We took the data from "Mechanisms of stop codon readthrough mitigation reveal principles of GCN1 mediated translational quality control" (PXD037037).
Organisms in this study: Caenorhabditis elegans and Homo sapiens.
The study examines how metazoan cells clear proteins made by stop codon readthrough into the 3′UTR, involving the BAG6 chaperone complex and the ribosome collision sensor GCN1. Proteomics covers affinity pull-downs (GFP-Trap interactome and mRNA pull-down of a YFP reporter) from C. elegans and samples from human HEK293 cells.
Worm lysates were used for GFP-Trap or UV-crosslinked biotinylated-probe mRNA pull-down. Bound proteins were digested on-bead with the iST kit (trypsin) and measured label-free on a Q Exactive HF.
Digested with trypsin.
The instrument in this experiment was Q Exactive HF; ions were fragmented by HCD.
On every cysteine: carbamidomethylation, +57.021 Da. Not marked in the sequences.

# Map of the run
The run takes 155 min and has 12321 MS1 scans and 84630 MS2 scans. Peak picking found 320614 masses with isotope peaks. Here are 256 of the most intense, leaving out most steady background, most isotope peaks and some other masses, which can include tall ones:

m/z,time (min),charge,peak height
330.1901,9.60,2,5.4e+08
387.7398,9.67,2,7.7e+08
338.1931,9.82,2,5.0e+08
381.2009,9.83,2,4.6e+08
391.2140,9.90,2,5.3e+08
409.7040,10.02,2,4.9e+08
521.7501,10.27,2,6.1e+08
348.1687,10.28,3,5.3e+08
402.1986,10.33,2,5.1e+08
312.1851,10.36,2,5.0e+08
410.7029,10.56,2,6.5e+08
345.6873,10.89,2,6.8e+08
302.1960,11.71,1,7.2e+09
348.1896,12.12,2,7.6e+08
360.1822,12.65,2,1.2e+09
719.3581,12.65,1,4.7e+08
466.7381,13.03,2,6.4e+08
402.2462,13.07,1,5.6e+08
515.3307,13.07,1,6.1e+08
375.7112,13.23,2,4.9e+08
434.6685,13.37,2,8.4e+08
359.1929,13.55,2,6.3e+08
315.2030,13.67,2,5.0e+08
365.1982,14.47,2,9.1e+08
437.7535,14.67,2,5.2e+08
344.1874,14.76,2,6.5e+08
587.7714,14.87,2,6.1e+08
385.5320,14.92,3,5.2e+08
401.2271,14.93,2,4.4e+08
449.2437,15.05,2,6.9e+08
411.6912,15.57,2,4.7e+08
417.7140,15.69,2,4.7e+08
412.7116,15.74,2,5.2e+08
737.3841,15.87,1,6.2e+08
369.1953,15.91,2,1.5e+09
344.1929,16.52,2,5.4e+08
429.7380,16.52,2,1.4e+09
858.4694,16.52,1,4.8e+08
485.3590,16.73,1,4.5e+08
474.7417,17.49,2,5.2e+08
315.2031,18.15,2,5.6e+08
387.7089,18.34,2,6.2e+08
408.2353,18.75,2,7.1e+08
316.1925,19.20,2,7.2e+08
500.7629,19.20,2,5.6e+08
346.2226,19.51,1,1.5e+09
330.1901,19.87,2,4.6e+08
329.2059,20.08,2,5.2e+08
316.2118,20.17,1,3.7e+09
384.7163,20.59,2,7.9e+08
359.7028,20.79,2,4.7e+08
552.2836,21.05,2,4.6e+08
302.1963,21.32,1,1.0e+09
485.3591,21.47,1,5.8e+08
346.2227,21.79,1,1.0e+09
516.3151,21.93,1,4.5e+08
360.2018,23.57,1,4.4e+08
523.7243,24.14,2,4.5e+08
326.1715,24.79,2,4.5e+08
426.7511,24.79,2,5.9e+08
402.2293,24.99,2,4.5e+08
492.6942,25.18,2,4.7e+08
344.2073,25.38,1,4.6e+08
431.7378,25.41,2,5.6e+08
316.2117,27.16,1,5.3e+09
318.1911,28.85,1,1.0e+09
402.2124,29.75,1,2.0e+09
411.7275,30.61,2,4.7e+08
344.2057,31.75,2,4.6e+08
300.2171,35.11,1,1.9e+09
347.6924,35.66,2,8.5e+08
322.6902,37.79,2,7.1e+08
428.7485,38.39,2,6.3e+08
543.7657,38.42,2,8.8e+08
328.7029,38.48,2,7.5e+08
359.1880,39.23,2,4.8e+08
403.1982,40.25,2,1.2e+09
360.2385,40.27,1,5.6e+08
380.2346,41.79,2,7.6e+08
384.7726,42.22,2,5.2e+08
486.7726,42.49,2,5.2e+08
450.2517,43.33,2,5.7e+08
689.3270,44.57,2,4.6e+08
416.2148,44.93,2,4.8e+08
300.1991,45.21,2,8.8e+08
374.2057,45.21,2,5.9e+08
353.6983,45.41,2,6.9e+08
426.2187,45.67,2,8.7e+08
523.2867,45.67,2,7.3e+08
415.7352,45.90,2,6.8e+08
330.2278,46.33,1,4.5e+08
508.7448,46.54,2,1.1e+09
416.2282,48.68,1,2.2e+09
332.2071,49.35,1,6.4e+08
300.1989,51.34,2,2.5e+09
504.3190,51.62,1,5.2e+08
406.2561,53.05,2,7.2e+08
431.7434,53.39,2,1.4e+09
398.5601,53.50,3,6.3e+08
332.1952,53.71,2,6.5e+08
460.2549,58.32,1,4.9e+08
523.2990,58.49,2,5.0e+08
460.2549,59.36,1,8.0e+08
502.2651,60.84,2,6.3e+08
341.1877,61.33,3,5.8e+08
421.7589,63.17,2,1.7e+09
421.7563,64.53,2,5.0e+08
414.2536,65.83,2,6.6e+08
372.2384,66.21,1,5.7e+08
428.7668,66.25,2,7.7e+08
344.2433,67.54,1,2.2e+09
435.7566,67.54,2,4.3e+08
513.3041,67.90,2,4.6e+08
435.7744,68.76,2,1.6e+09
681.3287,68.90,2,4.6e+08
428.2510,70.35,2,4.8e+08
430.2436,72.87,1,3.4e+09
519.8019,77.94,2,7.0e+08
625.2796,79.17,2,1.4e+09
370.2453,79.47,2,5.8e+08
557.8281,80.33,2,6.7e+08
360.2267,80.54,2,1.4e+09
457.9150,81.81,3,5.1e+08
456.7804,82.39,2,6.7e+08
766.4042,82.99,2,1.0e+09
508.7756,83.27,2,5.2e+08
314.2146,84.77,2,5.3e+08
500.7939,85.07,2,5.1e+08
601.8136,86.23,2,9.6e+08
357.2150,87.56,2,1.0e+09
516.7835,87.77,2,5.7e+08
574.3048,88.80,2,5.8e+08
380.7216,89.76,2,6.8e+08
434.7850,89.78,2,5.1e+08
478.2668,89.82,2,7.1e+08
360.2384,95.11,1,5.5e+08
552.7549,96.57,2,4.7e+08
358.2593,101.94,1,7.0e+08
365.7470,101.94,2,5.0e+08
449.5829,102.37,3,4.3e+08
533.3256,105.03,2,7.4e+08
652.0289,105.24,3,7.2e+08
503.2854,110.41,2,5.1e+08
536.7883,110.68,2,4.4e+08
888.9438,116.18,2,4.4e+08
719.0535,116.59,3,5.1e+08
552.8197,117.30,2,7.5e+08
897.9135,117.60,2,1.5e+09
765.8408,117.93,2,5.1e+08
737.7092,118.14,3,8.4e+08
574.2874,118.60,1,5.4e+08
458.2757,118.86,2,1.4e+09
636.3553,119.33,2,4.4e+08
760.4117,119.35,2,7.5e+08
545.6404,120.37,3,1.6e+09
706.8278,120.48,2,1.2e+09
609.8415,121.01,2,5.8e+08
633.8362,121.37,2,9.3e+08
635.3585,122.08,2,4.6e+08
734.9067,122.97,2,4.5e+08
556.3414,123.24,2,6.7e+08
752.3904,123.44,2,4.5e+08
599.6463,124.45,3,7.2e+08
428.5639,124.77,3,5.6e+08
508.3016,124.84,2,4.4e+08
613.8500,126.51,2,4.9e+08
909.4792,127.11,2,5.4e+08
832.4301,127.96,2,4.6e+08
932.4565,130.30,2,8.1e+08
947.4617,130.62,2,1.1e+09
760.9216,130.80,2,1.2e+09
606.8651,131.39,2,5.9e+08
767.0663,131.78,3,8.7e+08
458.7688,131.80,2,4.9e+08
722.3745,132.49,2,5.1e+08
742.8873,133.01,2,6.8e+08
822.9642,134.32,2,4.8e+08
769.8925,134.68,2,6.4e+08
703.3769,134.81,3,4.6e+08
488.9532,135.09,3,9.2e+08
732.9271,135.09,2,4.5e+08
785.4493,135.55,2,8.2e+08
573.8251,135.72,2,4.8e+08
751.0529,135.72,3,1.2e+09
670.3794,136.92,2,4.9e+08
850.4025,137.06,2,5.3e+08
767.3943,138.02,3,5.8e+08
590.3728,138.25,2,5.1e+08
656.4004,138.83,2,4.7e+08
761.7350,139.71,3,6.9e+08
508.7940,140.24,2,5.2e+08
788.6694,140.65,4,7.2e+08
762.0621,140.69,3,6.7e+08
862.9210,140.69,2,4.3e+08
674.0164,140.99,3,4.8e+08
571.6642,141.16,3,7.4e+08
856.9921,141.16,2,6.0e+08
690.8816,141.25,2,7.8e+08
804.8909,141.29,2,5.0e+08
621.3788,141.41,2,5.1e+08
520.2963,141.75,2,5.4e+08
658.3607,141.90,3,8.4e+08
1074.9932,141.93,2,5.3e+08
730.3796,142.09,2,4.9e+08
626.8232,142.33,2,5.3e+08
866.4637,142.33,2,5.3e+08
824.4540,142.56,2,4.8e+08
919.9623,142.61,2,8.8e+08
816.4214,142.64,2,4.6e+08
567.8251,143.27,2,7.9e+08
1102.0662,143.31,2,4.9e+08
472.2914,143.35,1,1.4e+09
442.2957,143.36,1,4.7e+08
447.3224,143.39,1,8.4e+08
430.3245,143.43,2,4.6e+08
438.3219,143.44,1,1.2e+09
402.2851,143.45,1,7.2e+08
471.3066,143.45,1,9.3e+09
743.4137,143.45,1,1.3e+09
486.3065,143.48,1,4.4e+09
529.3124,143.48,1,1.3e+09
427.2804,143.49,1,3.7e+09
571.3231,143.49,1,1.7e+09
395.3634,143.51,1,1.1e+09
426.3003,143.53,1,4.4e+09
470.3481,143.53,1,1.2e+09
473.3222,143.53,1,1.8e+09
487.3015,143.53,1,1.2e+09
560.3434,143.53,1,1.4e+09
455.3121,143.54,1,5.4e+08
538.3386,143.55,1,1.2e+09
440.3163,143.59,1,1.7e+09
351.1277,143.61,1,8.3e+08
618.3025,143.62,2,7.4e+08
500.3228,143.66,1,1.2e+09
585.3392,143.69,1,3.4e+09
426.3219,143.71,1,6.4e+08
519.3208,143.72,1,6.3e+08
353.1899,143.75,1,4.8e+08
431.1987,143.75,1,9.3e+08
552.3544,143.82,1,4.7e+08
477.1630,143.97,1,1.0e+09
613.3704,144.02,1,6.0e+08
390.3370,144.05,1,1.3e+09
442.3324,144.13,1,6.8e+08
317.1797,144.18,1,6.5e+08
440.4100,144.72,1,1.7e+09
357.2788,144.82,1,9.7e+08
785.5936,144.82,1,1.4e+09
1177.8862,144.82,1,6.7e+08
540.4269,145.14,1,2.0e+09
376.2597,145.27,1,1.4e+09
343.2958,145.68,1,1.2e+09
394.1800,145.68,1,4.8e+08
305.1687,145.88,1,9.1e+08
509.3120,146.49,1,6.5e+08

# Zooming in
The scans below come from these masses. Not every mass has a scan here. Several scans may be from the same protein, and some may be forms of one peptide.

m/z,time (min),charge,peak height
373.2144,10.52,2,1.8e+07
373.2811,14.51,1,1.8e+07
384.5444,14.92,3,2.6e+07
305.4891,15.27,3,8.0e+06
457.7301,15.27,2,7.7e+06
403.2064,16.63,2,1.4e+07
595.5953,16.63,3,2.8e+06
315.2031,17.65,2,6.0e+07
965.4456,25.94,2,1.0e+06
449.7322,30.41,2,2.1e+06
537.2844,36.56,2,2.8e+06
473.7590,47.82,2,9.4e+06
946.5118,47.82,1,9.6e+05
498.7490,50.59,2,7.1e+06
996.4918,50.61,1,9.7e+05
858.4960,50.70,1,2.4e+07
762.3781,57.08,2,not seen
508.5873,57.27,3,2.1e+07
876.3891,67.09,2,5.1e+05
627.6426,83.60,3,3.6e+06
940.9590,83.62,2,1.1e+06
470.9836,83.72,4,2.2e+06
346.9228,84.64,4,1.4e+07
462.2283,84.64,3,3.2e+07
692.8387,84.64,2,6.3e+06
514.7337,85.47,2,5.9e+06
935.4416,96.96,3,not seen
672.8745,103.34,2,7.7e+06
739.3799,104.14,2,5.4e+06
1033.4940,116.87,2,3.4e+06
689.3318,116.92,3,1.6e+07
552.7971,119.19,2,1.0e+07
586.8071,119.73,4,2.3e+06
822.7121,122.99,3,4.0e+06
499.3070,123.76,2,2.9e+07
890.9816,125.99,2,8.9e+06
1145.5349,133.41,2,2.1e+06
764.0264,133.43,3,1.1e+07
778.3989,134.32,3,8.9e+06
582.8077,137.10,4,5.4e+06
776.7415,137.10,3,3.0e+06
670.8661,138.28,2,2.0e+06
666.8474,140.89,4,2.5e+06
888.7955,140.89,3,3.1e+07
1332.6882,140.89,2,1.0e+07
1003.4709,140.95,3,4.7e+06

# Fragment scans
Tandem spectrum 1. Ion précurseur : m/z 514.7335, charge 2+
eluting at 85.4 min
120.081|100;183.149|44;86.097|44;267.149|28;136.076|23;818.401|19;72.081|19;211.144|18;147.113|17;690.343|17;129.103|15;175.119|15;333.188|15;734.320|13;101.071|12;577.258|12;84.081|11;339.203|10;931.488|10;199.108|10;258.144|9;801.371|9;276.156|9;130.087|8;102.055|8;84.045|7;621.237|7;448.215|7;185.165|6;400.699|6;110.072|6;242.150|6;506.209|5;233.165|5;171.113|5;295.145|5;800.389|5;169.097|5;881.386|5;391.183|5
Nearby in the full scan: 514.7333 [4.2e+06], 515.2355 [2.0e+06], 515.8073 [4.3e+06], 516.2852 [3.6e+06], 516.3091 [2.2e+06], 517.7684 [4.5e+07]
Fragment annotation:
- 147.113: y1
- 276.156: y2
- 391.183: y3
- 506.209: y4
- 621.237: y5
- 734.320: y6
- 881.386: y7
- 295.145: b2
- 129.103: y1-H2O
- 130.087: y1-NH3
- 258.144: y2-H2O
- 267.149: a2
- 84.045: Imm-E-H2O
- 84.081: Imm-K-NH3
- 86.097: Imm-L/I
- 102.055: Imm-E
- 120.081: Imm-F
Peptide candidates: {"FFLDDDEK": "99%"}
Source protein: Tryptophan--tRNA ligase, cytoplasmic (wars-1, G5EDY2)

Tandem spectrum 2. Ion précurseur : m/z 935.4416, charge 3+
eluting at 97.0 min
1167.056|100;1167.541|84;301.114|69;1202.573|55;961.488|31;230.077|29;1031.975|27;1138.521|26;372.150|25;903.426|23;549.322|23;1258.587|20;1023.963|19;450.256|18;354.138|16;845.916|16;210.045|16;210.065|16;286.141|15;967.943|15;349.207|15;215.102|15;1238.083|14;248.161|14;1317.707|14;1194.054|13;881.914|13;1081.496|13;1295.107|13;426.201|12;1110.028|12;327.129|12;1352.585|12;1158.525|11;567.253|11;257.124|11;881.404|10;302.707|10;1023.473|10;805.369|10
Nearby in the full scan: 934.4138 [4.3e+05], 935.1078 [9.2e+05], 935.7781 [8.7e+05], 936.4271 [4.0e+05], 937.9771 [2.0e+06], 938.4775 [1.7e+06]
Fragment annotation:
- 248.161: y2
- 349.207: y3
- 450.256: y4
- 549.322: y5
- 961.488: y8
- 1317.707: y11
- 845.916: y14²⁺
- 903.426: y15²⁺
- 967.943: y16²⁺
- 1031.975: y17²⁺
- 1081.496: y18²⁺
- 1110.028: y19²⁺
- 1138.521: y20²⁺
- 1167.056: y21²⁺
- 1202.573: y22²⁺
- 1238.083: y23²⁺
- 1295.107: y25²⁺
- 215.102: b2
- 1023.473: y17-NH3²⁺
- 1158.525: y21-NH3²⁺
- 1194.054: y22-NH3²⁺
- 567.253: b8-H2O
- 230.077: N(deam)GG internal
- 257.124: GGAA internal
- 301.114: N(deam)GGA internal
Peptide candidates: {"VN(deam)GGAAGGGVQEDEEDRVTPWEVTTTK with an M+1 precursor": "90%"}
Source protein: Tryptophan--tRNA ligase, cytoplasmic (wars-1, G5EDY2)

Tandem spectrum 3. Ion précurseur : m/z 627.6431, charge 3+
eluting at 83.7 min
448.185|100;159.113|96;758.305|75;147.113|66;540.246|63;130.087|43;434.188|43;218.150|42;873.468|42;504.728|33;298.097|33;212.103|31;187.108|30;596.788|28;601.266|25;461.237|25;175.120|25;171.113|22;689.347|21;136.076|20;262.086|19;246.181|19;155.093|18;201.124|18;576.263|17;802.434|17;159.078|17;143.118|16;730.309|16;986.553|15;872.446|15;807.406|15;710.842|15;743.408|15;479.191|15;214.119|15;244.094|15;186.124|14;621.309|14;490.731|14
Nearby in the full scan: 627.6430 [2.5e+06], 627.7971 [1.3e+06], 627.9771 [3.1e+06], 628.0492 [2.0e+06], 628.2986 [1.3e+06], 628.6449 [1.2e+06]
Fragment annotation:
- 147.113: y1
- 218.150: y2
- 461.237: y4
- 576.263: y5
- 689.347: y6
- 802.434: y7
- 873.468: y8
- 986.553: y9
- 298.097: b2
- 758.305: b7
- 448.185: b8²⁺
- 504.728: b9²⁺
- 540.246: b10²⁺
- 596.788: b11²⁺
- 710.842: b13²⁺
- 130.087: y1-NH3
- 201.124: y2-NH3
- 730.309: a7
- 244.094: NE internal
Peptide candidates: {"HCQGFGAHLAIIDNEAK": "99%"}
Source protein: C-type lectin domain-containing protein (clec-146, O18202)

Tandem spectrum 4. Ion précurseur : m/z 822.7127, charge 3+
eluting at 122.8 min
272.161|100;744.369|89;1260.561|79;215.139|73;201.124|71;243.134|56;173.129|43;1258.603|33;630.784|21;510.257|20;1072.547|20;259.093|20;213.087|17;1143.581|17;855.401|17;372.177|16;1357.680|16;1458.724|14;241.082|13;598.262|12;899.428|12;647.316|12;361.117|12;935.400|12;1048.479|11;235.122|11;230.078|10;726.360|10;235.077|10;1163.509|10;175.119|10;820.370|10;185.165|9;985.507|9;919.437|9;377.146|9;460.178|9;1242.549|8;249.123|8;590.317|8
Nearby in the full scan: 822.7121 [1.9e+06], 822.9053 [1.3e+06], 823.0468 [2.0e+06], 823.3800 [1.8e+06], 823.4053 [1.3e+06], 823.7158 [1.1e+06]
Fragment annotation:
- 510.257: y4
- 647.316: y5
- 744.369: y6
- 985.507: y8
- 1072.547: y9
- 1143.581: y10
- 1258.603: y11
- 1357.680: y12
- 1458.724: y13
- 243.134: b2
- 372.177: b3
- 726.360: y6-H2O
- 855.401: y7-NH3
- 215.139: a2
- 230.078: ND internal
- 241.082: EE-H2O internal
- 249.123: FT internal
- 259.093: EE internal
- 361.117: MND internal
- 377.146: NDF internal
- 598.262: PHSFE internal
Peptide candidates: {"LEEEMNDFTVDASLQPHSFEK": "99%"}
Source protein: Transcription initiation factor TFIID subunit 5 (CELE_K09E9.3, A0A5E4LZ74)
Probably mixed in: TVALPDIDDDLDASGK, 2+, precursor 822.90. Ions: b2 201.124, b3 272.161, y6 590.317, y8 820.370, y9 935.400, y10 1048.479, y11 1163.509, y12 1260.561

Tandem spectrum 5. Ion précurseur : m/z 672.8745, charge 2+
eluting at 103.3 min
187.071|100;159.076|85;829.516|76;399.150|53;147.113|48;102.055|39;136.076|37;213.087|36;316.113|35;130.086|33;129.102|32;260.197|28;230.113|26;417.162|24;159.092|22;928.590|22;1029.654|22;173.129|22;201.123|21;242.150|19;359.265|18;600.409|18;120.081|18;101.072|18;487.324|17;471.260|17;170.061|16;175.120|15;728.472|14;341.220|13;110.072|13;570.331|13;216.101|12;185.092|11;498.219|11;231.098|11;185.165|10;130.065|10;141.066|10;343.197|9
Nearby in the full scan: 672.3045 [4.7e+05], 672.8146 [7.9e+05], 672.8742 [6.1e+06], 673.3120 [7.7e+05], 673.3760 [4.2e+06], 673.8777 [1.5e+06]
Fragment annotation:
- 147.113: y1
- 260.197: y2
- 359.265: y3
- 487.324: y4
- 600.409: y5
- 728.472: y6
- 829.516: y7
- 928.590: y8
- 187.071: b2
- 316.113: b3
- 417.162: b4
- 129.102: y1-H2O
- 130.086: y1-NH3
- 399.150: b4-H2O
- 498.219: b5-H2O
- 159.076: a2
- 173.129: TV-CO internal
- 201.123: TV internal
- 213.087: ET-H2O internal
- 230.113: TQ internal
- 231.098: ET internal
- 242.150: QL internal
- 341.220: LQV internal
- 343.197: TQL internal
- 471.260: TQLQ internal
- 101.072: Imm-Q
- 102.055: Imm-E
Peptide candidates: {"DAETVTQLQVLK": "99%"}
Source protein: Transcription initiation factor TFIID subunit 5 (CELE_K09E9.3, A0A5E4LZ74)

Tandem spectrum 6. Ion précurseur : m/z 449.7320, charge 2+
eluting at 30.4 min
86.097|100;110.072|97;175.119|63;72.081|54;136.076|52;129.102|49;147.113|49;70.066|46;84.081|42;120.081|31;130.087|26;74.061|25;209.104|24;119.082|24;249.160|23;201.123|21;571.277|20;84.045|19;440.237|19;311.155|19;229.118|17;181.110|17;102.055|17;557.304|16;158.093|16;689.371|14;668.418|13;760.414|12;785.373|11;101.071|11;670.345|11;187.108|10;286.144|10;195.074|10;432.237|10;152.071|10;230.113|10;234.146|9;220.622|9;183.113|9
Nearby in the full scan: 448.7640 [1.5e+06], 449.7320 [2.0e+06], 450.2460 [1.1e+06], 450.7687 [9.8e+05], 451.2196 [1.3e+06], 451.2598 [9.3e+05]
Fragment annotation:
- 175.119: y1
- 440.237: y3
- 571.277: y4
- 286.144: y4²⁺
- 670.345: y5
- 785.373: y6
- 229.118: b2
- 158.093: y1-NH3
- 201.123: a2
- 72.081: Imm-V
- 84.045: Imm-Q-NH3
- 86.097: Imm-L/I
- 101.071: Imm-Q
- 110.072: Imm-H
Peptide candidates: {"LDVMHQR": "99%"}
Source protein: Transcription initiation factor TFIID subunit 5 (CELE_K09E9.3, A0A5E4LZ74)

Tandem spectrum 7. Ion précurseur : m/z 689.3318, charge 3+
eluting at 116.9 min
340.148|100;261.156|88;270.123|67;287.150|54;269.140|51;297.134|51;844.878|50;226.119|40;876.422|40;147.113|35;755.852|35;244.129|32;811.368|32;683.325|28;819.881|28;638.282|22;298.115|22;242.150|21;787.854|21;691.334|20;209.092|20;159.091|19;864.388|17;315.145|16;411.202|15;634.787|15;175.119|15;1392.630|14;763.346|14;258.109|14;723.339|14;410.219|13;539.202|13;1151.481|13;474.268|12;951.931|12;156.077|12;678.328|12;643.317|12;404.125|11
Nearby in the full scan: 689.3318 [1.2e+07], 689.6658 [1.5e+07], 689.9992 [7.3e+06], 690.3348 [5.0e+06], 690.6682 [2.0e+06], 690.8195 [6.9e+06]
Fragment annotation:
- 147.113: y1
- 261.156: y2
- 474.268: y4
- 763.346: y6
- 634.787: y10²⁺
- 691.334: y11²⁺
- 755.852: y12²⁺
- 819.881: y13²⁺
- 876.422: y14²⁺
- 315.145: b2
- 244.129: y2-NH3
- 811.368: y13-NH3²⁺
- 297.134: b2-H2O
- 298.115: b2-NH3
- 410.219: b3-H2O
- 411.202: b3-NH3
- 643.317: b10-H2O²⁺
- 723.339: b11-H2O²⁺
- 787.854: b12-H2O²⁺
- 844.878: b13-H2O²⁺
- 951.931: b15-NH3²⁺
- 287.150: a2
- 683.325: precursor-H2O³⁺
- 242.150: LQ internal
- 258.109: QE internal
- 404.125: CEN internal
- 159.091: Imm-W
Peptide candidates: {"QWLQEIDRYACENVNK": "99%"}
Source protein: RAB family (rab-1, Q9UAQ6)

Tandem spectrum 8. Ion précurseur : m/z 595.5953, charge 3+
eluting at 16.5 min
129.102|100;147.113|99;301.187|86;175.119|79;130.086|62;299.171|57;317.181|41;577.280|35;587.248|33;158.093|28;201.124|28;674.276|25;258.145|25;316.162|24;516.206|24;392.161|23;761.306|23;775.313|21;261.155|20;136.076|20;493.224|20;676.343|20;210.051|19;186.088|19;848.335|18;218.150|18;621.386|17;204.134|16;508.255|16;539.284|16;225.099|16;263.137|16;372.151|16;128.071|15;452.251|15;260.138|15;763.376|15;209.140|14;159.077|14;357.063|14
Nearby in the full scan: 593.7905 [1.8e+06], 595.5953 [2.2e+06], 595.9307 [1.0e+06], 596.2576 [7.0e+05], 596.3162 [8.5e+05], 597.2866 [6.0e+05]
Fragment annotation:
- 147.113: y1
- 218.150: y2
- 452.251: y4
- 539.284: y5
- 676.343: y6
- 763.376: y7
- 516.206: b4
- 587.248: b5
- 674.276: b6
- 761.306: b7
- 848.335: b8
- 129.102: y1-H2O
- 130.086: y1-NH3
- 201.124: y2-NH3
- 372.151: b7-H2O²⁺
- 775.313: b15-H2O²⁺
Peptide candidates: {"DRDEASSSSSSHSFSAK": "99%"}
Source protein: Transcription initiation factor TFIID subunit 5 (CELE_K09E9.3, A0A5E4LZ74)

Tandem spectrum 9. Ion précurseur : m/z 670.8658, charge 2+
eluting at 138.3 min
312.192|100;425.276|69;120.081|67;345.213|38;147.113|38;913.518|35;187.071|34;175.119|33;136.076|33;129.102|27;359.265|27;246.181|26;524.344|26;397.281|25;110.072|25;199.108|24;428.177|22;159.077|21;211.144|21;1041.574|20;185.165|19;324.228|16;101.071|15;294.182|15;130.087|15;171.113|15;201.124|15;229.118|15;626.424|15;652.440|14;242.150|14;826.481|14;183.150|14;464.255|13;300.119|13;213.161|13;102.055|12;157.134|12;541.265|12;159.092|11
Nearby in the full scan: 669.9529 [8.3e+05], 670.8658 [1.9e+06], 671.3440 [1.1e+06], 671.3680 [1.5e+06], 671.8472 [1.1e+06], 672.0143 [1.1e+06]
Fragment annotation:
- 175.119: y1
- 826.481: y6
- 913.518: y7
- 1041.574: y8
- 187.071: b2
- 159.077: a2
- 101.071: Imm-Q
- 136.076: Imm-Y
Peptide candidates: {"DALQSYIVLYR": "99%"}
Source protein: Ubiquitin carboxyl-terminal hydrolase 36 (CELE_T22F3.2, H2L010)

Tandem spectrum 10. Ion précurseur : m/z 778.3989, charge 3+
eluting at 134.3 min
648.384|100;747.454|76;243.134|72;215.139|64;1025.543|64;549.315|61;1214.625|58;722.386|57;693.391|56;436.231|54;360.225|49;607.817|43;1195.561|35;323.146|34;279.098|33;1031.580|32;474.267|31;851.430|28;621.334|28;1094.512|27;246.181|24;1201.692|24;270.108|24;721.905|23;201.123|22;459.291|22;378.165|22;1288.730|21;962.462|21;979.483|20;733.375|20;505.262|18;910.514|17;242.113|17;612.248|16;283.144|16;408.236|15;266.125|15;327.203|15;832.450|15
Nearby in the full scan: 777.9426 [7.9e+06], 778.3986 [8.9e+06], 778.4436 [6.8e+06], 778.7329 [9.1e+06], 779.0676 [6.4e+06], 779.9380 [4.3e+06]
Fragment annotation:
- 246.181: y2
- 360.225: y3
- 474.267: y4
- 621.334: y5
- 722.386: y6
- 851.430: y7
- 979.483: y8
- 1094.512: y9
- 1195.561: y10
- 266.125: b3
- 323.146: b4
- 436.231: b5
- 549.315: b6
- 648.384: b7
- 747.454: b8
- 910.514: b9
- 1025.543: b10
- 962.462: y8-NH3
- 733.375: b14-NH3²⁺
- 408.236: a5
- 215.139: IT internal
- 279.098: YD internal
- 378.165: VYD internal
Peptide candidates: {"GAHGIIVVYDITDQETFNNVK": "99%"}
Source protein: RAB family (rab-1, Q9UAQ6)

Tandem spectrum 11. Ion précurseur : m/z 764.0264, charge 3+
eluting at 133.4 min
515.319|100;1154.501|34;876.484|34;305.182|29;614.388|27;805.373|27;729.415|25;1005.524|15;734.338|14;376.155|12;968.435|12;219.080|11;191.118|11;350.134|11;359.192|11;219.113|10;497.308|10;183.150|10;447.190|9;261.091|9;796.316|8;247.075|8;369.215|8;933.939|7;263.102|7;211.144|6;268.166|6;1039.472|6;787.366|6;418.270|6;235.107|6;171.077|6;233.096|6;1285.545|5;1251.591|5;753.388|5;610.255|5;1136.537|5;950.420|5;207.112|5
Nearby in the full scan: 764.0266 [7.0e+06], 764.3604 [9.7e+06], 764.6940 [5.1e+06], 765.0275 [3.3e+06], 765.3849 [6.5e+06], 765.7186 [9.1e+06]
Fragment annotation:
- 305.182: y3
- 418.270: y4
- 515.319: y5
- 614.388: y6
- 729.415: y7
- 876.484: y8
- 1005.524: y9
- 1251.591: y11
- 359.192: b3
- 734.338: b6
- 805.373: b7
- 968.435: b8
- 1039.472: b9
- 1154.501: b10
- 1285.545: b11
- 497.308: y5-H2O
- 787.366: b7-H2O
- 950.420: b8-H2O
- 183.150: PI-CO internal
- 207.112: AY-CO internal
- 211.144: PI internal
- 219.080: DM-CO internal
- 233.096: ME-CO internal
- 235.107: AY internal
- 247.075: DM internal
- 261.091: ME internal
- 263.102: FD internal
- 268.166: PIG internal
- 350.134: YDA internal
- 369.215: PIGT internal
- 447.190: PYDA internal
- 610.255: PYDAY internal
Peptide candidates: {"KTEPYDAYADMEFDVPIGTK": "99%"}
Source protein: Probable NADH dehydrogenase [ubiquinone] iron-sulfur protein 2, mitochondrial (gas-1, Q93873)

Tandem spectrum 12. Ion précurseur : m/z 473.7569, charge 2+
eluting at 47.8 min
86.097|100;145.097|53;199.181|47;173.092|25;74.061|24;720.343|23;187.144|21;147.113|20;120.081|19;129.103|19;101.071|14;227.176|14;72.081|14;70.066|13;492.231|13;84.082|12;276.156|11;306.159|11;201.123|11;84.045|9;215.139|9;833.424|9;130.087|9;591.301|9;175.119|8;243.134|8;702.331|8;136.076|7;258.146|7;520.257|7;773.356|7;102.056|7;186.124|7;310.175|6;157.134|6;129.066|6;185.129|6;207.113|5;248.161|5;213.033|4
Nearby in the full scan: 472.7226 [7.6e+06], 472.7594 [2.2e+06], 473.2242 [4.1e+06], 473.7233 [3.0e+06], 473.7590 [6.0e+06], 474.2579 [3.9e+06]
Fragment annotation:
- 147.113: y1
- 276.156: y2
- 492.231: y4
- 591.301: y5
- 720.343: y6
- 833.424: y7
- 227.176: b2
- 129.103: y1-H2O
- 130.087: y1-NH3
- 258.146: y2-H2O
- 702.331: y6-H2O
- 199.181: a2
- 215.139: LE-CO internal
- 243.134: LE internal
- 72.081: Imm-V
- 84.045: Imm-E-H2O
- 84.082: Imm-K-NH3
- 86.097: Imm-L/I
- 102.056: Imm-E
Peptide candidates: {"LLEVSEEK": "90%"}
Source protein: Eukaryotic translation initiation factor 3 subunit C (eif-3.C, O02328)

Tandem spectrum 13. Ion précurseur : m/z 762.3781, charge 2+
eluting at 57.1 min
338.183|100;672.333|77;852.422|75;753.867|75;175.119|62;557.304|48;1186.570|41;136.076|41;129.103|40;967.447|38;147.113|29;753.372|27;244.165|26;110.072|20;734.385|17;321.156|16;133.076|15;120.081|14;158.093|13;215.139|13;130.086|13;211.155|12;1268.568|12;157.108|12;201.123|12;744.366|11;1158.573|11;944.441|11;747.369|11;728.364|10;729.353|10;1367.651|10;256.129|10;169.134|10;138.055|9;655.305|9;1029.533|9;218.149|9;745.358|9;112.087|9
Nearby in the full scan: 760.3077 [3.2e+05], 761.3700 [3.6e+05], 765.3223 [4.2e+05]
Fragment annotation:
- 175.119: y1
- 338.183: y2
- 852.422: y8
- 967.447: y9
- 1268.568: y12
- 1367.651: y13
- 557.304: b5
- 672.333: b6
- 729.353: b7
- 944.441: b10
- 1186.570: b12
- 157.108: y1-H2O
- 158.093: y1-NH3
- 321.156: y2-NH3
- 655.305: b6-NH3
- 1158.573: a12
- 753.372: precursor-H2O²⁺
- 753.867: precursor-NH3²⁺
- 201.123: SI internal
- 112.087: Imm-R-NH3
- 136.076: Imm-Y
Peptide candidates: {"RVSVDDGAGSIEYR": "99%"}
Source protein: rRNA 2'-O-methyltransferase fibrillarin (fib-1, Q22053)

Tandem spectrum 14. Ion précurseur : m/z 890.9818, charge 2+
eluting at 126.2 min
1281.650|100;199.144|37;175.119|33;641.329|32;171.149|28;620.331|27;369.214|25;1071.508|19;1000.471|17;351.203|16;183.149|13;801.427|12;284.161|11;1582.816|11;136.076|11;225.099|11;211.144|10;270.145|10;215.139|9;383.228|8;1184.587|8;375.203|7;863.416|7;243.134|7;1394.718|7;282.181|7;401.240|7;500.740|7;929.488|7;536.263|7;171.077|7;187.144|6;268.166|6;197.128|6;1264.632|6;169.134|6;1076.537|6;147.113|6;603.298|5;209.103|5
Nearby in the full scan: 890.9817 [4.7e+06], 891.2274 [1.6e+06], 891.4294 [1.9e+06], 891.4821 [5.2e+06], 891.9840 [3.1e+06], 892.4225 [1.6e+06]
Fragment annotation: none made
Peptide candidates: no confident match

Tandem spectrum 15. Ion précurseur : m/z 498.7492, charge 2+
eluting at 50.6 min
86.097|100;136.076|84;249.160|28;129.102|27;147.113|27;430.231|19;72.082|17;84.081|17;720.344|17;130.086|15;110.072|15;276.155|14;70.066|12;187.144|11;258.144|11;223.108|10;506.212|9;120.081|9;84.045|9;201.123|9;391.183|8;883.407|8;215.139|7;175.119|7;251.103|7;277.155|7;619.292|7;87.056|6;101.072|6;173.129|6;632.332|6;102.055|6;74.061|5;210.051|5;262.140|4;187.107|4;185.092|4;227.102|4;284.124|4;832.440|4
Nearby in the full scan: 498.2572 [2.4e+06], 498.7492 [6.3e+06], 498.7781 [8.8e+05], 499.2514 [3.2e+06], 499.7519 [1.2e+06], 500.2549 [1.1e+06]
Fragment annotation:
- 147.113: y1
- 276.155: y2
- 391.183: y3
- 506.212: y4
- 619.292: y5
- 720.344: y6
- 883.407: y7
- 277.155: b2
- 129.102: y1-H2O
- 130.086: y1-NH3
- 258.144: y2-H2O
- 249.160: a2
- 187.144: TL-CO internal
- 215.139: TL internal
- 74.061: Imm-T
- 84.045: Imm-E-H2O
- 84.081: Imm-K-NH3
- 86.097: Imm-L/I
- 102.055: Imm-E
- 136.076: Imm-Y
Peptide candidates: {"IYTLDDEK": "98%"}
Source protein: Eukaryotic translation initiation factor 3 subunit C (eif-3.C, O02328)

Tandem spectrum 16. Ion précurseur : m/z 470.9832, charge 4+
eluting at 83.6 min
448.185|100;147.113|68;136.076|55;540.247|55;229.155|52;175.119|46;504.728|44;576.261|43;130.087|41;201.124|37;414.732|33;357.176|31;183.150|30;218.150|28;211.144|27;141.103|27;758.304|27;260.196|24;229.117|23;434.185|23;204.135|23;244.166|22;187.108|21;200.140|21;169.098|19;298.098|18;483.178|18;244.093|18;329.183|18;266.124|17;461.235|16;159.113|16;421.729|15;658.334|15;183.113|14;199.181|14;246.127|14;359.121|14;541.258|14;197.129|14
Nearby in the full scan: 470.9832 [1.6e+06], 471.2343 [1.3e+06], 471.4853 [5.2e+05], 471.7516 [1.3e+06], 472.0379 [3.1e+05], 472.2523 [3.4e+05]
Same neutral mass as scan 3, in a different charge state and at about the same time. The peaks in common include that scan's b7, b8²⁺, b9²⁺, b10²⁺, y1, y2, y4 and y5.
Fragment annotation:
- 147.113: y1
- 218.150: y2
- 461.235: y4
- 576.261: y5
- 298.098: b2
- 483.178: b4
- 758.304: b7
- 448.185: b8²⁺
- 504.728: b9²⁺
- 540.247: b10²⁺
- 130.087: y1-NH3
- 200.140: y2-H2O
- 201.124: y2-NH3
- 329.183: y3-H2O
- 229.117: ID internal
- 244.093: NE internal
- 266.124: GAH internal
- 359.121: DNE internal
Peptide candidates: {"HCQGFGAHLAIIDNEAK": "99%"}
Source protein: C-type lectin domain-containing protein (clec-146, O18202)

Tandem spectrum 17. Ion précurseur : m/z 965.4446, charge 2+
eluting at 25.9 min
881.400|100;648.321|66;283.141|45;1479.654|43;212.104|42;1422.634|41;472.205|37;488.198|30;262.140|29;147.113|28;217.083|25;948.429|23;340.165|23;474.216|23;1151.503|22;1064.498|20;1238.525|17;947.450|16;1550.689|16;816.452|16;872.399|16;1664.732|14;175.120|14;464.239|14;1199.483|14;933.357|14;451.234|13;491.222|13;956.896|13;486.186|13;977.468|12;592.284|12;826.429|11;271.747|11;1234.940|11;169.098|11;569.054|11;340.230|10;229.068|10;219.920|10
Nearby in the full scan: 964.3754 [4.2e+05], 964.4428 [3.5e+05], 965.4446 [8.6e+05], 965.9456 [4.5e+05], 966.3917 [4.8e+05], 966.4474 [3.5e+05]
Fragment annotation:
- 147.113: y1
- 464.239: y4
- 648.321: y6
- 977.468: y10
- 1064.498: y11
- 1151.503: y12
- 1238.525: y13
- 1422.634: y15
- 1479.654: y16
- 1550.689: y17
- 1664.732: y18
- 881.400: y19²⁺
- 169.098: b2
- 451.234: b5
- 872.399: y19-H2O²⁺
- 491.222: b6-NH3
- 212.104: PN internal
- 283.141: APN internal
- 340.165: PNAG internal
Peptide candidates: {"PAPNAGPSSSSGSNAPSSTEK": "99%"}
Source protein: Transcription initiation factor TFIID subunit 5 (CELE_K09E9.3, A0A5E4LZ74)

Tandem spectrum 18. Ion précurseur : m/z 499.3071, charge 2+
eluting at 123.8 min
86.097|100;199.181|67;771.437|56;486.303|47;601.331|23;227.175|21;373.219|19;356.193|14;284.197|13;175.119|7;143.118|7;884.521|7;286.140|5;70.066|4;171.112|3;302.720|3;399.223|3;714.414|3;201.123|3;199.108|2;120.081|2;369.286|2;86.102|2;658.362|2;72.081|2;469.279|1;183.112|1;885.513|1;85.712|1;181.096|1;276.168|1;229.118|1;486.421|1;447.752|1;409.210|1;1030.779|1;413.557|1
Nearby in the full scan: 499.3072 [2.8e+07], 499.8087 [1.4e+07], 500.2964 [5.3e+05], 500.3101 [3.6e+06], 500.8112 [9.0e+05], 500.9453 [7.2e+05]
Fragment annotation:
- 175.119: y1
- 276.168: y2
- 373.219: y3
- 486.303: y4
- 601.331: y5
- 714.414: y6
- 771.437: y7
- 884.521: y8
- 227.175: b2
- 284.197: b3
- 356.193: y3-NH3
- 469.279: y4-NH3
- 199.181: a2
- 143.118: LG-CO internal
- 171.112: LG internal
- 181.096: PT-H2O internal
- 199.108: PT internal
- 201.123: ID-CO internal
- 229.118: ID internal
- 286.140: GID internal
- 399.223: LGID internal
- 70.066: Imm-P
- 86.097: Imm-L/I
Peptide candidates: {"LLGIDIPTR": "99%"}
Source protein: Probable NADH dehydrogenase [ubiquinone] iron-sulfur protein 2, mitochondrial (gas-1, Q93873)

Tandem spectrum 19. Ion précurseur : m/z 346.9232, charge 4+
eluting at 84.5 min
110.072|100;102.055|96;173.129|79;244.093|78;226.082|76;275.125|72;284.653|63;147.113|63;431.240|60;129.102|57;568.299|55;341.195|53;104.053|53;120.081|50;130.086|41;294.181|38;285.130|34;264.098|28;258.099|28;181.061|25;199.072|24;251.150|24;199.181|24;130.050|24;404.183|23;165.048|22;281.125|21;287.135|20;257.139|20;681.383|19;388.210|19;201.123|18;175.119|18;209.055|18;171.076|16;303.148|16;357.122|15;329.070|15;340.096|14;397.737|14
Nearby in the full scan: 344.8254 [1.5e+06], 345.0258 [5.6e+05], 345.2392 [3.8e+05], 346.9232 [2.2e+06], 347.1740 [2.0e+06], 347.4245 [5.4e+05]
Fragment annotation:
- 147.113: y1
- 294.181: y2
- 431.240: y3
- 568.299: y4
- 284.653: y4²⁺
- 681.383: y5
- 341.195: y5²⁺
- 397.737: y6²⁺
- 244.093: b2
- 129.102: y1-H2O
- 130.086: y1-NH3
- 226.082: b2-H2O
- 357.122: b3-H2O
- 102.055: a1
- 173.129: SL-CO internal
- 201.123: SL internal
- 251.150: IH internal
- 275.125: HH internal
- 388.210: IHH internal
- 104.053: Imm-M
- 110.072: Imm-H
- 120.081: Imm-F
Peptide candidates: {"ENMESLIHHFK": "99%"}
Source protein: Probable NADH dehydrogenase [ubiquinone] iron-sulfur protein 2, mitochondrial (gas-1, Q93873)

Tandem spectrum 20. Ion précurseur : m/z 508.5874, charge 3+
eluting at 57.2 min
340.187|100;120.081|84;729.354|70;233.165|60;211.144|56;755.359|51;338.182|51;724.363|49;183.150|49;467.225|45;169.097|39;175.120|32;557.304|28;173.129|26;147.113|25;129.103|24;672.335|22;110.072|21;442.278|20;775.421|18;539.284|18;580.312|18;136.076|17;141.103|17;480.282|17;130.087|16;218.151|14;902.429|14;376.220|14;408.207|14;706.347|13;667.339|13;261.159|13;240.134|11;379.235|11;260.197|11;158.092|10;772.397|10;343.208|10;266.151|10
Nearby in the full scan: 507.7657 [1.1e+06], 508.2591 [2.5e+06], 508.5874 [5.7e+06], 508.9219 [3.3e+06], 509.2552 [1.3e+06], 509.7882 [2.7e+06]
Same neutral mass as scan 13, at another charge and at about the same time. The peaks in common include scan 13's b5, b6, b7, y1 and y2.
Fragment annotation:
- 175.120: y1
- 338.182: y2
- 467.225: y3
- 580.312: y4
- 667.339: y5
- 724.363: y6
- 343.208: b3
- 442.278: b4
- 557.304: b5
- 672.335: b6
- 729.354: b7
- 158.092: y1-NH3
- 706.347: y6-H2O
- 120.081: b2-NH3²⁺
- 136.076: Imm-Y
Peptide candidates: {"RVSVDDGAGSIEYR": "99%"}
Source protein: rRNA 2'-O-methyltransferase fibrillarin (fib-1, Q22053)

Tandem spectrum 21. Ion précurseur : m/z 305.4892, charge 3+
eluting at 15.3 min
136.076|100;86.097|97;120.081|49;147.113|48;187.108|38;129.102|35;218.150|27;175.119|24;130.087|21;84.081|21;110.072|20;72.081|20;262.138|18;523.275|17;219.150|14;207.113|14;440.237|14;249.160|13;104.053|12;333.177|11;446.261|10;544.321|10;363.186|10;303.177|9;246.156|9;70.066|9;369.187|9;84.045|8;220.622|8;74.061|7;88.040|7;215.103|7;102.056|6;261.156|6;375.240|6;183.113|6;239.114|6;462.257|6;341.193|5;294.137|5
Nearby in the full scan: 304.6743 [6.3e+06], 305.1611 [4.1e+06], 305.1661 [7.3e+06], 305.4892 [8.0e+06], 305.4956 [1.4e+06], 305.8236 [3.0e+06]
Relative to scan 6, this peptide measures about 16.00 Da heavier. The peaks in common include scan 6's y1 and y3. Moved by the same mass, divided by the ion's charge: scan 6's y4²⁺ to 294.137.
Fragment annotation:
- 175.119: y1
- 303.177: y2
- 440.237: y3
- 220.622: y3²⁺
- 294.137: y4²⁺
- 523.275: y4-CH4SO
- 72.081: Imm-V
- 84.045: Imm-Q-NH3
- 86.097: Imm-L/I
- 88.040: Imm-D
- 104.053: Imm-M
- 110.072: Imm-H
Peptide candidates: {"LDVM(ox)HQR": "95%"}
Source protein: Transcription initiation factor TFIID subunit 5 (CELE_K09E9.3, A0A5E4LZ74)

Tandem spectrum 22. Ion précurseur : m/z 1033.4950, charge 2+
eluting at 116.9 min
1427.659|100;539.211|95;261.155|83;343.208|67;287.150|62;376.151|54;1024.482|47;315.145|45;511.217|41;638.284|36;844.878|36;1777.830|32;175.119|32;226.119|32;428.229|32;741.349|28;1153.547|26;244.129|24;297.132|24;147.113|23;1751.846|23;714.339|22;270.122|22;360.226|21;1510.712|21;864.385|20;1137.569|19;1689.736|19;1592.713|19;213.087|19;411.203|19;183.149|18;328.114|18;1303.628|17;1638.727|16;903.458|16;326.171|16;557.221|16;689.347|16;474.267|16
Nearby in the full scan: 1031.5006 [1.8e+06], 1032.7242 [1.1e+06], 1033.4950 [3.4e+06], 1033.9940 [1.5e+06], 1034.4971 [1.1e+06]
The same neutral mass as scan 7, in a different charge state and at about the same time. Recurring here: that scan's b2, y1, y2 and y4.
Fragment annotation:
- 147.113: y1
- 261.155: y2
- 360.226: y3
- 474.267: y4
- 1153.547: y9
- 1510.712: y12
- 1638.727: y13
- 1751.846: y14
- 315.145: b2
- 428.229: b3
- 1303.628: b10
- 1592.713: b12
- 244.129: y2-NH3
- 297.132: b2-H2O
- 411.203: b3-NH3
- 1689.736: b13-NH3
- 844.878: b13-H2O²⁺
- 287.150: a2
- 1024.482: precursor-H2O²⁺
Peptide candidates: {"QWLQEIDRYACENVNK": "99%"}
Source protein: RAB family (rab-1, Q9UAQ6)

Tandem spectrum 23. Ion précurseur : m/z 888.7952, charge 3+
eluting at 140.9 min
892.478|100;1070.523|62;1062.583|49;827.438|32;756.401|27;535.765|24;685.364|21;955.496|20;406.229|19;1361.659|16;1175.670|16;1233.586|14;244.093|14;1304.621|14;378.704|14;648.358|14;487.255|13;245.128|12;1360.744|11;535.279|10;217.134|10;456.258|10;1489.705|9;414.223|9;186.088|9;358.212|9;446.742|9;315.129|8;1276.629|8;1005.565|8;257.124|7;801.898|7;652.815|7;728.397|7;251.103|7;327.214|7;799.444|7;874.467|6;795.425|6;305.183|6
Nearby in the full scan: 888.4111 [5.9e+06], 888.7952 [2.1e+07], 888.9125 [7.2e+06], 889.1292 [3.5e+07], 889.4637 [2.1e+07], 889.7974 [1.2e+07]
Fragment annotation:
- 305.183: y3
- 406.229: y4
- 648.358: y6
- 795.425: y7
- 892.478: y8
- 446.742: y8²⁺
- 1005.565: y9
- 1062.583: y10
- 1175.670: y11
- 1360.744: y13
- 327.214: b3
- 456.258: b4
- 685.364: b6
- 756.401: b7
- 378.704: b7²⁺
- 827.438: b8
- 414.223: b8²⁺
- 955.496: b9
- 1070.523: b10
- 535.765: b10²⁺
- 1233.586: b11
- 1304.621: b12
- 652.815: b12²⁺
- 1489.705: b14
- 801.898: b15²⁺
- 874.467: y8-H2O
- 799.444: a8
- 1276.629: a12
- 186.088: GQ internal
- 217.134: PF-CO internal
- 244.093: QD internal
- 245.128: PF internal
- 257.124: AGQ internal
- 315.129: AQD internal
- 358.212: IPF internal
- 487.255: PFLE internal
Peptide candidates: {"RAVETQAAQDYAGQLGIPFLETSAK": "99%"}
Source protein: RAB family (rab-1, Q9UAQ6)

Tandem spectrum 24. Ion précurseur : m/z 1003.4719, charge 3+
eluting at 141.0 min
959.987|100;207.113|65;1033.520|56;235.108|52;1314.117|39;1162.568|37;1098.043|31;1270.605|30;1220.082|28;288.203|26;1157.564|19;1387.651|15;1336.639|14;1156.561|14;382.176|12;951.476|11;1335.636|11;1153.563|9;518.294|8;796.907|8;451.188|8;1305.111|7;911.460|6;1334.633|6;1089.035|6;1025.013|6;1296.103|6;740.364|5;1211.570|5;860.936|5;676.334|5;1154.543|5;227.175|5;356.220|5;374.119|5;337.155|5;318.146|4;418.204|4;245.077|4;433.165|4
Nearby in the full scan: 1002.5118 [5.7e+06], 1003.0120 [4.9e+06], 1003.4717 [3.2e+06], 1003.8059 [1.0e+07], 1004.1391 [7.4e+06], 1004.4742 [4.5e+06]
Fragment annotation:
- 288.203: y2
- 518.294: y4
- 676.334: y11²⁺
- 740.364: y12²⁺
- 796.907: y13²⁺
- 860.936: y14²⁺
- 911.460: y15²⁺
- 959.987: y16²⁺
- 1033.520: y17²⁺
- 1098.043: y18²⁺
- 1162.568: y19²⁺
- 1220.082: y20²⁺
- 1270.605: y21²⁺
- 1314.117: y22²⁺
- 1387.651: y23²⁺
- 235.108: b2
- 382.176: b3
- 1334.633: y11-NH3
- 951.476: y16-NH3²⁺
- 1025.013: y17-NH3²⁺
- 1089.035: y18-H2O²⁺
- 1153.563: y19-H2O²⁺
- 1211.570: y20-NH3²⁺
- 1305.111: y22-H2O²⁺
- 207.113: a2
- 245.077: DE internal
- 374.119: DEE internal
Peptide candidates: {"SFFSTDEEFPTQLQNFEGRTETEIR": "99%"}
Source protein: C-type lectin domain-containing protein (clec-146, O18202)

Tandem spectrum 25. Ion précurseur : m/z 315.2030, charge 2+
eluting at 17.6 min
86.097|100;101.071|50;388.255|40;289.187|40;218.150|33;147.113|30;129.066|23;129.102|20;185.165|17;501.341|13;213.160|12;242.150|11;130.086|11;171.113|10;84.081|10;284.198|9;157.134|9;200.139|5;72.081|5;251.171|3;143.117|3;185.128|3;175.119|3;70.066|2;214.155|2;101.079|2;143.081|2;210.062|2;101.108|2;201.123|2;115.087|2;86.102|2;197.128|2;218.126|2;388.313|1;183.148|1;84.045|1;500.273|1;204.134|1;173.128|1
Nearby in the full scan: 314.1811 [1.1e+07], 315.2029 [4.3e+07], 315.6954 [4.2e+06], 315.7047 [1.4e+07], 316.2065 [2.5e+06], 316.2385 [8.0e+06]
Fragment annotation: none made
Peptide candidates: unassigned

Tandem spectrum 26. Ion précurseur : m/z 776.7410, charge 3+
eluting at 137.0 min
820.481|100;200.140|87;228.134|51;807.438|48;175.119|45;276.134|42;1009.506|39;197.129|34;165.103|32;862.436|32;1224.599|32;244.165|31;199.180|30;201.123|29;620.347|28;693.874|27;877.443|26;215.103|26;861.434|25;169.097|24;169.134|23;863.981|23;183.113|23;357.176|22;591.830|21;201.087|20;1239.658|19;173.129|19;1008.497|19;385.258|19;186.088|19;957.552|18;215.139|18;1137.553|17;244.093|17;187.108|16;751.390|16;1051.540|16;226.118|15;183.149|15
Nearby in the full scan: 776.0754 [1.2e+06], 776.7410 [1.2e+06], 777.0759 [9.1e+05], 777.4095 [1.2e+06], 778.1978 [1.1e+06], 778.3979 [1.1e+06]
Fragment annotation:
- 175.119: y1
- 820.481: y8
- 591.830: y11²⁺
- 620.347: y12²⁺
- 693.874: y13²⁺
- 807.438: y15²⁺
- 863.981: y16²⁺
- 228.134: b2
- 357.176: b3
- 200.140: a2
- 169.097: PA internal
- 226.118: PQ internal
- 244.093: EN internal
Peptide candidates: {"NLENMILNFGPQHPAAHGVLR": "99%"}
Source protein: Probable NADH dehydrogenase [ubiquinone] iron-sulfur protein 2, mitochondrial (gas-1, Q93873)

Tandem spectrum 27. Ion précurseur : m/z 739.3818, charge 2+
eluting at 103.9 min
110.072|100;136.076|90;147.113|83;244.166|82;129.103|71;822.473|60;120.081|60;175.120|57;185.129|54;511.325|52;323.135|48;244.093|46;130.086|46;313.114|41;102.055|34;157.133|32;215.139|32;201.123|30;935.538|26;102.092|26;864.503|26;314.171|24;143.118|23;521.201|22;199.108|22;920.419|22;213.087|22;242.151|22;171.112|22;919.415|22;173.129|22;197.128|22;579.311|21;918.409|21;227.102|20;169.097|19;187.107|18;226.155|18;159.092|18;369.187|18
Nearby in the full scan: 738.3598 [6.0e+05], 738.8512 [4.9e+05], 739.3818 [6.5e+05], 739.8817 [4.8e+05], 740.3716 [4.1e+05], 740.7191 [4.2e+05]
Fragment annotation:
- 147.113: y1
- 244.166: y2
- 511.325: y5
- 822.473: y8
- 227.102: b2
- 129.103: y1-H2O
- 130.086: y1-NH3
- 226.155: y2-H2O
- 323.135: b3-H2O
- 102.055: a1
- 199.108: a2
- 579.311: PDVPGL internal
Peptide candidates: {"EPNESVPDVPGLPK": "90%"}
Source protein: FK506-binding protein 5-like (CELE_F56D5.6, Q20881)

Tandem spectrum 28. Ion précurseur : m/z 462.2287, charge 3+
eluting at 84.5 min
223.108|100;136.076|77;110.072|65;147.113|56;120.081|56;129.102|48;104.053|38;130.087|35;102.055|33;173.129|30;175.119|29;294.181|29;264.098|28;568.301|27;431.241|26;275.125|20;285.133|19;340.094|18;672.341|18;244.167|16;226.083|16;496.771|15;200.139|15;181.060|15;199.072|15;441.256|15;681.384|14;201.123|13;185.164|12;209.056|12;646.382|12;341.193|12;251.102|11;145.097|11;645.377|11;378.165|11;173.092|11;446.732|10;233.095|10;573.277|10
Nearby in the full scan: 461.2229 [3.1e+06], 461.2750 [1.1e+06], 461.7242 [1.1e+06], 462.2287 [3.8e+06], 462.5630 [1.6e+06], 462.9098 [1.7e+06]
Same neutral mass as scan 19, in a different charge state and at about the same time. Shared peaks include scan 19's y1, y2, y3, y4, y5 and y5²⁺.
Fragment annotation:
- 147.113: y1
- 294.181: y2
- 431.241: y3
- 568.301: y4
- 681.384: y5
- 341.193: y5²⁺
- 441.256: y7²⁺
- 129.102: y1-H2O
- 130.087: y1-NH3
- 496.771: y8-H2O²⁺
- 226.083: b2-H2O
- 102.055: a1
- 173.129: SL-CO internal
- 201.123: SL internal
- 275.125: HH internal
- 285.133: HF internal
- 104.053: Imm-M
- 110.072: Imm-H
- 120.081: Imm-F
Peptide candidates: {"ENMESLIHHFK": "99%"}
Source protein: Probable NADH dehydrogenase [ubiquinone] iron-sulfur protein 2, mitochondrial (gas-1, Q93873)

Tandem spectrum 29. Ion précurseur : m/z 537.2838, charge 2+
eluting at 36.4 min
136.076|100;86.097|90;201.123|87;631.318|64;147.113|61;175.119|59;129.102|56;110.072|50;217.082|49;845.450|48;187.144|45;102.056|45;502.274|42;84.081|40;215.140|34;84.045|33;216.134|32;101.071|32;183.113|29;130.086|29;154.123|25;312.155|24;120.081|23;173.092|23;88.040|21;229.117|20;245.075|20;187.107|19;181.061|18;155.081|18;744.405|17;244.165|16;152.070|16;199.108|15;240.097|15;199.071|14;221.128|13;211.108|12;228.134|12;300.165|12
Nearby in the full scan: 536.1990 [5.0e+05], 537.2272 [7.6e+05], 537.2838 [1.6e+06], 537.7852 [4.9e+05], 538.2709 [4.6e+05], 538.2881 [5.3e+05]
Fragment annotation:
- 175.119: y1
- 502.274: y4
- 631.318: y5
- 744.405: y6
- 845.450: y7
- 229.117: b2
- 211.108: b2-H2O
- 312.155: b3-H2O
- 102.056: a1
- 201.123: a2
- 84.045: Imm-E-H2O
- 86.097: Imm-L/I
- 101.071: Imm-Q
Peptide candidates: {"EVTLEAQQR": "99%"}
Source protein: Putative 1-acyl-sn-glycerol-3-phosphate acyltransferase acl-2 (acl-2, Q22267)

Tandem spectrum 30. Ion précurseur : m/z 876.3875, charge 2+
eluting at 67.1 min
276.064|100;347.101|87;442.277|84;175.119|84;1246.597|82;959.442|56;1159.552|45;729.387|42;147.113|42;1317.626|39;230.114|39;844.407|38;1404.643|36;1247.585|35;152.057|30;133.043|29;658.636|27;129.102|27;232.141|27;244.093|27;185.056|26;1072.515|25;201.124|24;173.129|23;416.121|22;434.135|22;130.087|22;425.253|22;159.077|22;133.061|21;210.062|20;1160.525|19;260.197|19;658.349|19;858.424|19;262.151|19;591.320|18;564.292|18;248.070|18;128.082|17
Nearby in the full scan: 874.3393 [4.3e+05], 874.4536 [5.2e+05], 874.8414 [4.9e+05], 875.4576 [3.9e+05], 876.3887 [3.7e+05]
Fragment annotation:
- 175.119: y1
- 232.141: y2
- 442.277: y4
- 658.349: y6
- 729.387: y7
- 844.407: y8
- 959.442: y9
- 1072.515: y10
- 1159.552: y11
- 1246.597: y12
- 1317.626: y13
- 1404.643: y14
- 276.064: b2
- 347.101: b3
- 434.135: b4
- 425.253: y4-NH3
- 416.121: b4-H2O
- 133.043: a1
- 248.070: a2
- 159.077: AS internal
- 173.129: SI-CO internal
- 201.124: SI internal
- 230.114: ASA internal
Peptide candidates: {"CDASASSIDDASEPIGR with an M+1 precursor": "99%"}
Source protein: ZP domain-containing protein (cutl-16, Q09586)

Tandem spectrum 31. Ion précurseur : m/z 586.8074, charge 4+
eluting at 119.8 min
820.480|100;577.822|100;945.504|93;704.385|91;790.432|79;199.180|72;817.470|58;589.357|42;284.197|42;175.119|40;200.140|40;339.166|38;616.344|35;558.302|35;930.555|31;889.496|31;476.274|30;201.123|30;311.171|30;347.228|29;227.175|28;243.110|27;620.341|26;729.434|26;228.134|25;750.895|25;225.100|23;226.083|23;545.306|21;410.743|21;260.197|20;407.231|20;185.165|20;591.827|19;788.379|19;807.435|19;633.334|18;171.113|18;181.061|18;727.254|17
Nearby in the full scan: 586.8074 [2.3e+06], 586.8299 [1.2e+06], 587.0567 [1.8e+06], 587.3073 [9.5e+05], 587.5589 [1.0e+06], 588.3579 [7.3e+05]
Compared with scan 26, this peptide measures about 16.00 Da heavier. Shared peaks include scan 26's b2, y1, y8, y11²⁺, y12²⁺ and y15²⁺.
Fragment annotation:
- 175.119: y1
- 820.480: y8
- 410.743: y8²⁺
- 591.827: y11²⁺
- 620.341: y12²⁺
- 750.895: y14²⁺
- 807.435: y15²⁺
- 228.134: b2
- 339.166: b3-H2O
- 200.140: a2
Peptide candidates: {"NLENM(ox)ILNFGPQHPAAHGVLR": "90%"}
Source protein: Probable NADH dehydrogenase [ubiquinone] iron-sulfur protein 2, mitochondrial (gas-1, Q93873)

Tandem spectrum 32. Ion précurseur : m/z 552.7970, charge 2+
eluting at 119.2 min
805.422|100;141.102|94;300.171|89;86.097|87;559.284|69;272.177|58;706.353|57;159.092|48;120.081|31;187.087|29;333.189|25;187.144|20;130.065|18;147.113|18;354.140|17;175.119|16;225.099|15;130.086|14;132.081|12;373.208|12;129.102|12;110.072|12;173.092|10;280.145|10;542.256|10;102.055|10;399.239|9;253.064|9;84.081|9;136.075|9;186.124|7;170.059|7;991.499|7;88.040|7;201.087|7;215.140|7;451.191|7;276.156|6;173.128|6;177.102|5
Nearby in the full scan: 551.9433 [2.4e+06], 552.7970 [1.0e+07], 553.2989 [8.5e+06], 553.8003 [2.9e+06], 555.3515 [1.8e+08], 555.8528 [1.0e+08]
Fragment annotation:
- 175.119: y1
- 333.189: y3
- 559.284: y5
- 280.145: y5²⁺
- 706.353: y6
- 805.422: y7
- 991.499: y8
- 300.171: b2
- 399.239: b3
- 542.256: y5-NH3
- 272.177: a2
- 86.097: Imm-L/I
- 102.055: Imm-E
- 120.081: Imm-F
- 159.092: Imm-W
Peptide candidates: {"LWVFPEGTR": "99%"}
Source protein: Putative 1-acyl-sn-glycerol-3-phosphate acyltransferase acl-2 (acl-2, Q22267)

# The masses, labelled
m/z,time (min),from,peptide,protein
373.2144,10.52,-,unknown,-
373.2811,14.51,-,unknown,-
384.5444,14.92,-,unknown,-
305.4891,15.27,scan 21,LDVM(ox)HQR,Transcription initiation factor TFIID subunit 5 (A0A5E4LZ74)
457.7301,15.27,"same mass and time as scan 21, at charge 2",LDVM(ox)HQR,Transcription initiation factor TFIID subunit 5 (A0A5E4LZ74)
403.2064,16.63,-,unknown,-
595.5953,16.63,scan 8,DRDEASSSSSSHSFSAK,Transcription initiation factor TFIID subunit 5 (A0A5E4LZ74)
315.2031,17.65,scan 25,unknown,-
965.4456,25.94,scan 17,PAPNAGPSSSSGSNAPSSTEK,Transcription initiation factor TFIID subunit 5 (A0A5E4LZ74)
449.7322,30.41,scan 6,LDVMHQR,Transcription initiation factor TFIID subunit 5 (A0A5E4LZ74)
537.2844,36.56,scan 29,EVTLEAQQR,acl-2
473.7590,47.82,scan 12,LLEVSEEK,eif-3.C
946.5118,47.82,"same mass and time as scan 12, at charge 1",LLEVSEEK,eif-3.C
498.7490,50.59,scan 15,IYTLDDEK,eif-3.C
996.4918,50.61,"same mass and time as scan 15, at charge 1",IYTLDDEK,eif-3.C
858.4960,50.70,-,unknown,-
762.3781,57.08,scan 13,RVSVDDGAGSIEYR,fib-1
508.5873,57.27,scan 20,RVSVDDGAGSIEYR,fib-1
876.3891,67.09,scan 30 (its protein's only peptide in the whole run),CDASASSIDDASEPIGR with an M+1 precursor,cutl-16 (rests on one peptide)
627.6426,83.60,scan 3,HCQGFGAHLAIIDNEAK,clec-146
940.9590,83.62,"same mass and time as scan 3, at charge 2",HCQGFGAHLAIIDNEAK,clec-146
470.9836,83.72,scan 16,HCQGFGAHLAIIDNEAK,clec-146
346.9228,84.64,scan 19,ENMESLIHHFK,gas-1
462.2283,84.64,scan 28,ENMESLIHHFK,gas-1
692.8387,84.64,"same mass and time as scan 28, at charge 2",ENMESLIHHFK,gas-1
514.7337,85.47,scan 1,FFLDDDEK,wars-1
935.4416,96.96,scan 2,VN(deam)GGAAGGGVQEDEEDRVTPWEVTTTK with an M+1 precursor,wars-1
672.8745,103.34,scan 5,DAETVTQLQVLK,Transcription initiation factor TFIID subunit 5 (A0A5E4LZ74)
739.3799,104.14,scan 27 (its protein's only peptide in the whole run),EPNESVPDVPGLPK,FK506-binding protein 5-like (Q20881) (rests on one peptide)
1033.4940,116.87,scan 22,QWLQEIDRYACENVNK,rab-1
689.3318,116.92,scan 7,QWLQEIDRYACENVNK,rab-1
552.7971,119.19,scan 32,LWVFPEGTR,acl-2
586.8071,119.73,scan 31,NLENM(ox)ILNFGPQHPAAHGVLR,gas-1
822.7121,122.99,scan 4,LEEEMNDFTVDASLQPHSFEK,Transcription initiation factor TFIID subunit 5 (A0A5E4LZ74)
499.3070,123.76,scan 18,LLGIDIPTR,gas-1
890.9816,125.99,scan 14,unknown,-
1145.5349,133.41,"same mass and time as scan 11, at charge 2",KTEPYDAYADMEFDVPIGTK,gas-1
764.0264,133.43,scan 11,KTEPYDAYADMEFDVPIGTK,gas-1
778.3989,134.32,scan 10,GAHGIIVVYDITDQETFNNVK,rab-1
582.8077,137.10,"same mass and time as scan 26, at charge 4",NLENMILNFGPQHPAAHGVLR,gas-1
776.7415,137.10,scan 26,NLENMILNFGPQHPAAHGVLR,gas-1
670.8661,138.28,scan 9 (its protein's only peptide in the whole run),DALQSYIVLYR,Ubiquitin carboxyl-terminal hydrolase 36 (H2L010) (rests on one peptide)
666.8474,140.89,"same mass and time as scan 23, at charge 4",RAVETQAAQDYAGQLGIPFLETSAK,rab-1
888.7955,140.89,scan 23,RAVETQAAQDYAGQLGIPFLETSAK,rab-1
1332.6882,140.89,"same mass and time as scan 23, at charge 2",RAVETQAAQDYAGQLGIPFLETSAK,rab-1
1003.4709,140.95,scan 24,SFFSTDEEFPTQLQNFEGRTETEIR,clec-146

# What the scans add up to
- Scans 1 and 2: 2 peptides of Tryptophan--tRNA ligase, cytoplasmic (wars-1, G5EDY2). These scans cover residues 17-43 and 352-359 of its 417 residues.
- Scans 3, 16 and 24: 2 peptides of C-type lectin domain-containing protein (clec-146, O18202). These scans cover residues 25-49 and 97-113 of its 189 residues.
- Scans 4, 5, 6, 8, 17 and 21: 5 peptides of Transcription initiation factor TFIID subunit 5 (CELE_K09E9.3, A0A5E4LZ74). These scans cover residues 3-23, 218-245, 330-341 and 431-447 of its 450 residues.
- Scans 7, 10, 22 and 23: 3 peptides of RAB family (rab-1, Q9UAQ6). These scans cover residues 83-119 and 132-156 of its 205 residues.
- Scans 11, 18, 19, 26, 28 and 31: 4 peptides of Probable NADH dehydrogenase [ubiquinone] iron-sulfur protein 2, mitochondrial (gas-1, Q93873). These scans cover residues 95-115, 177-185, 323-342 and 392-402 of its 482 residues.
- Scans 12 and 15: 2 peptides of Eukaryotic translation initiation factor 3 subunit C (eif-3.C, O02328). These scans cover residues 332-339 and 513-520 of its 898 residues.
- Scans 29 and 32: 2 peptides of Putative 1-acyl-sn-glycerol-3-phosphate acyltransferase acl-2 (acl-2, Q22267). These scans cover residues 167-175 and 259-267 of its 282 residues.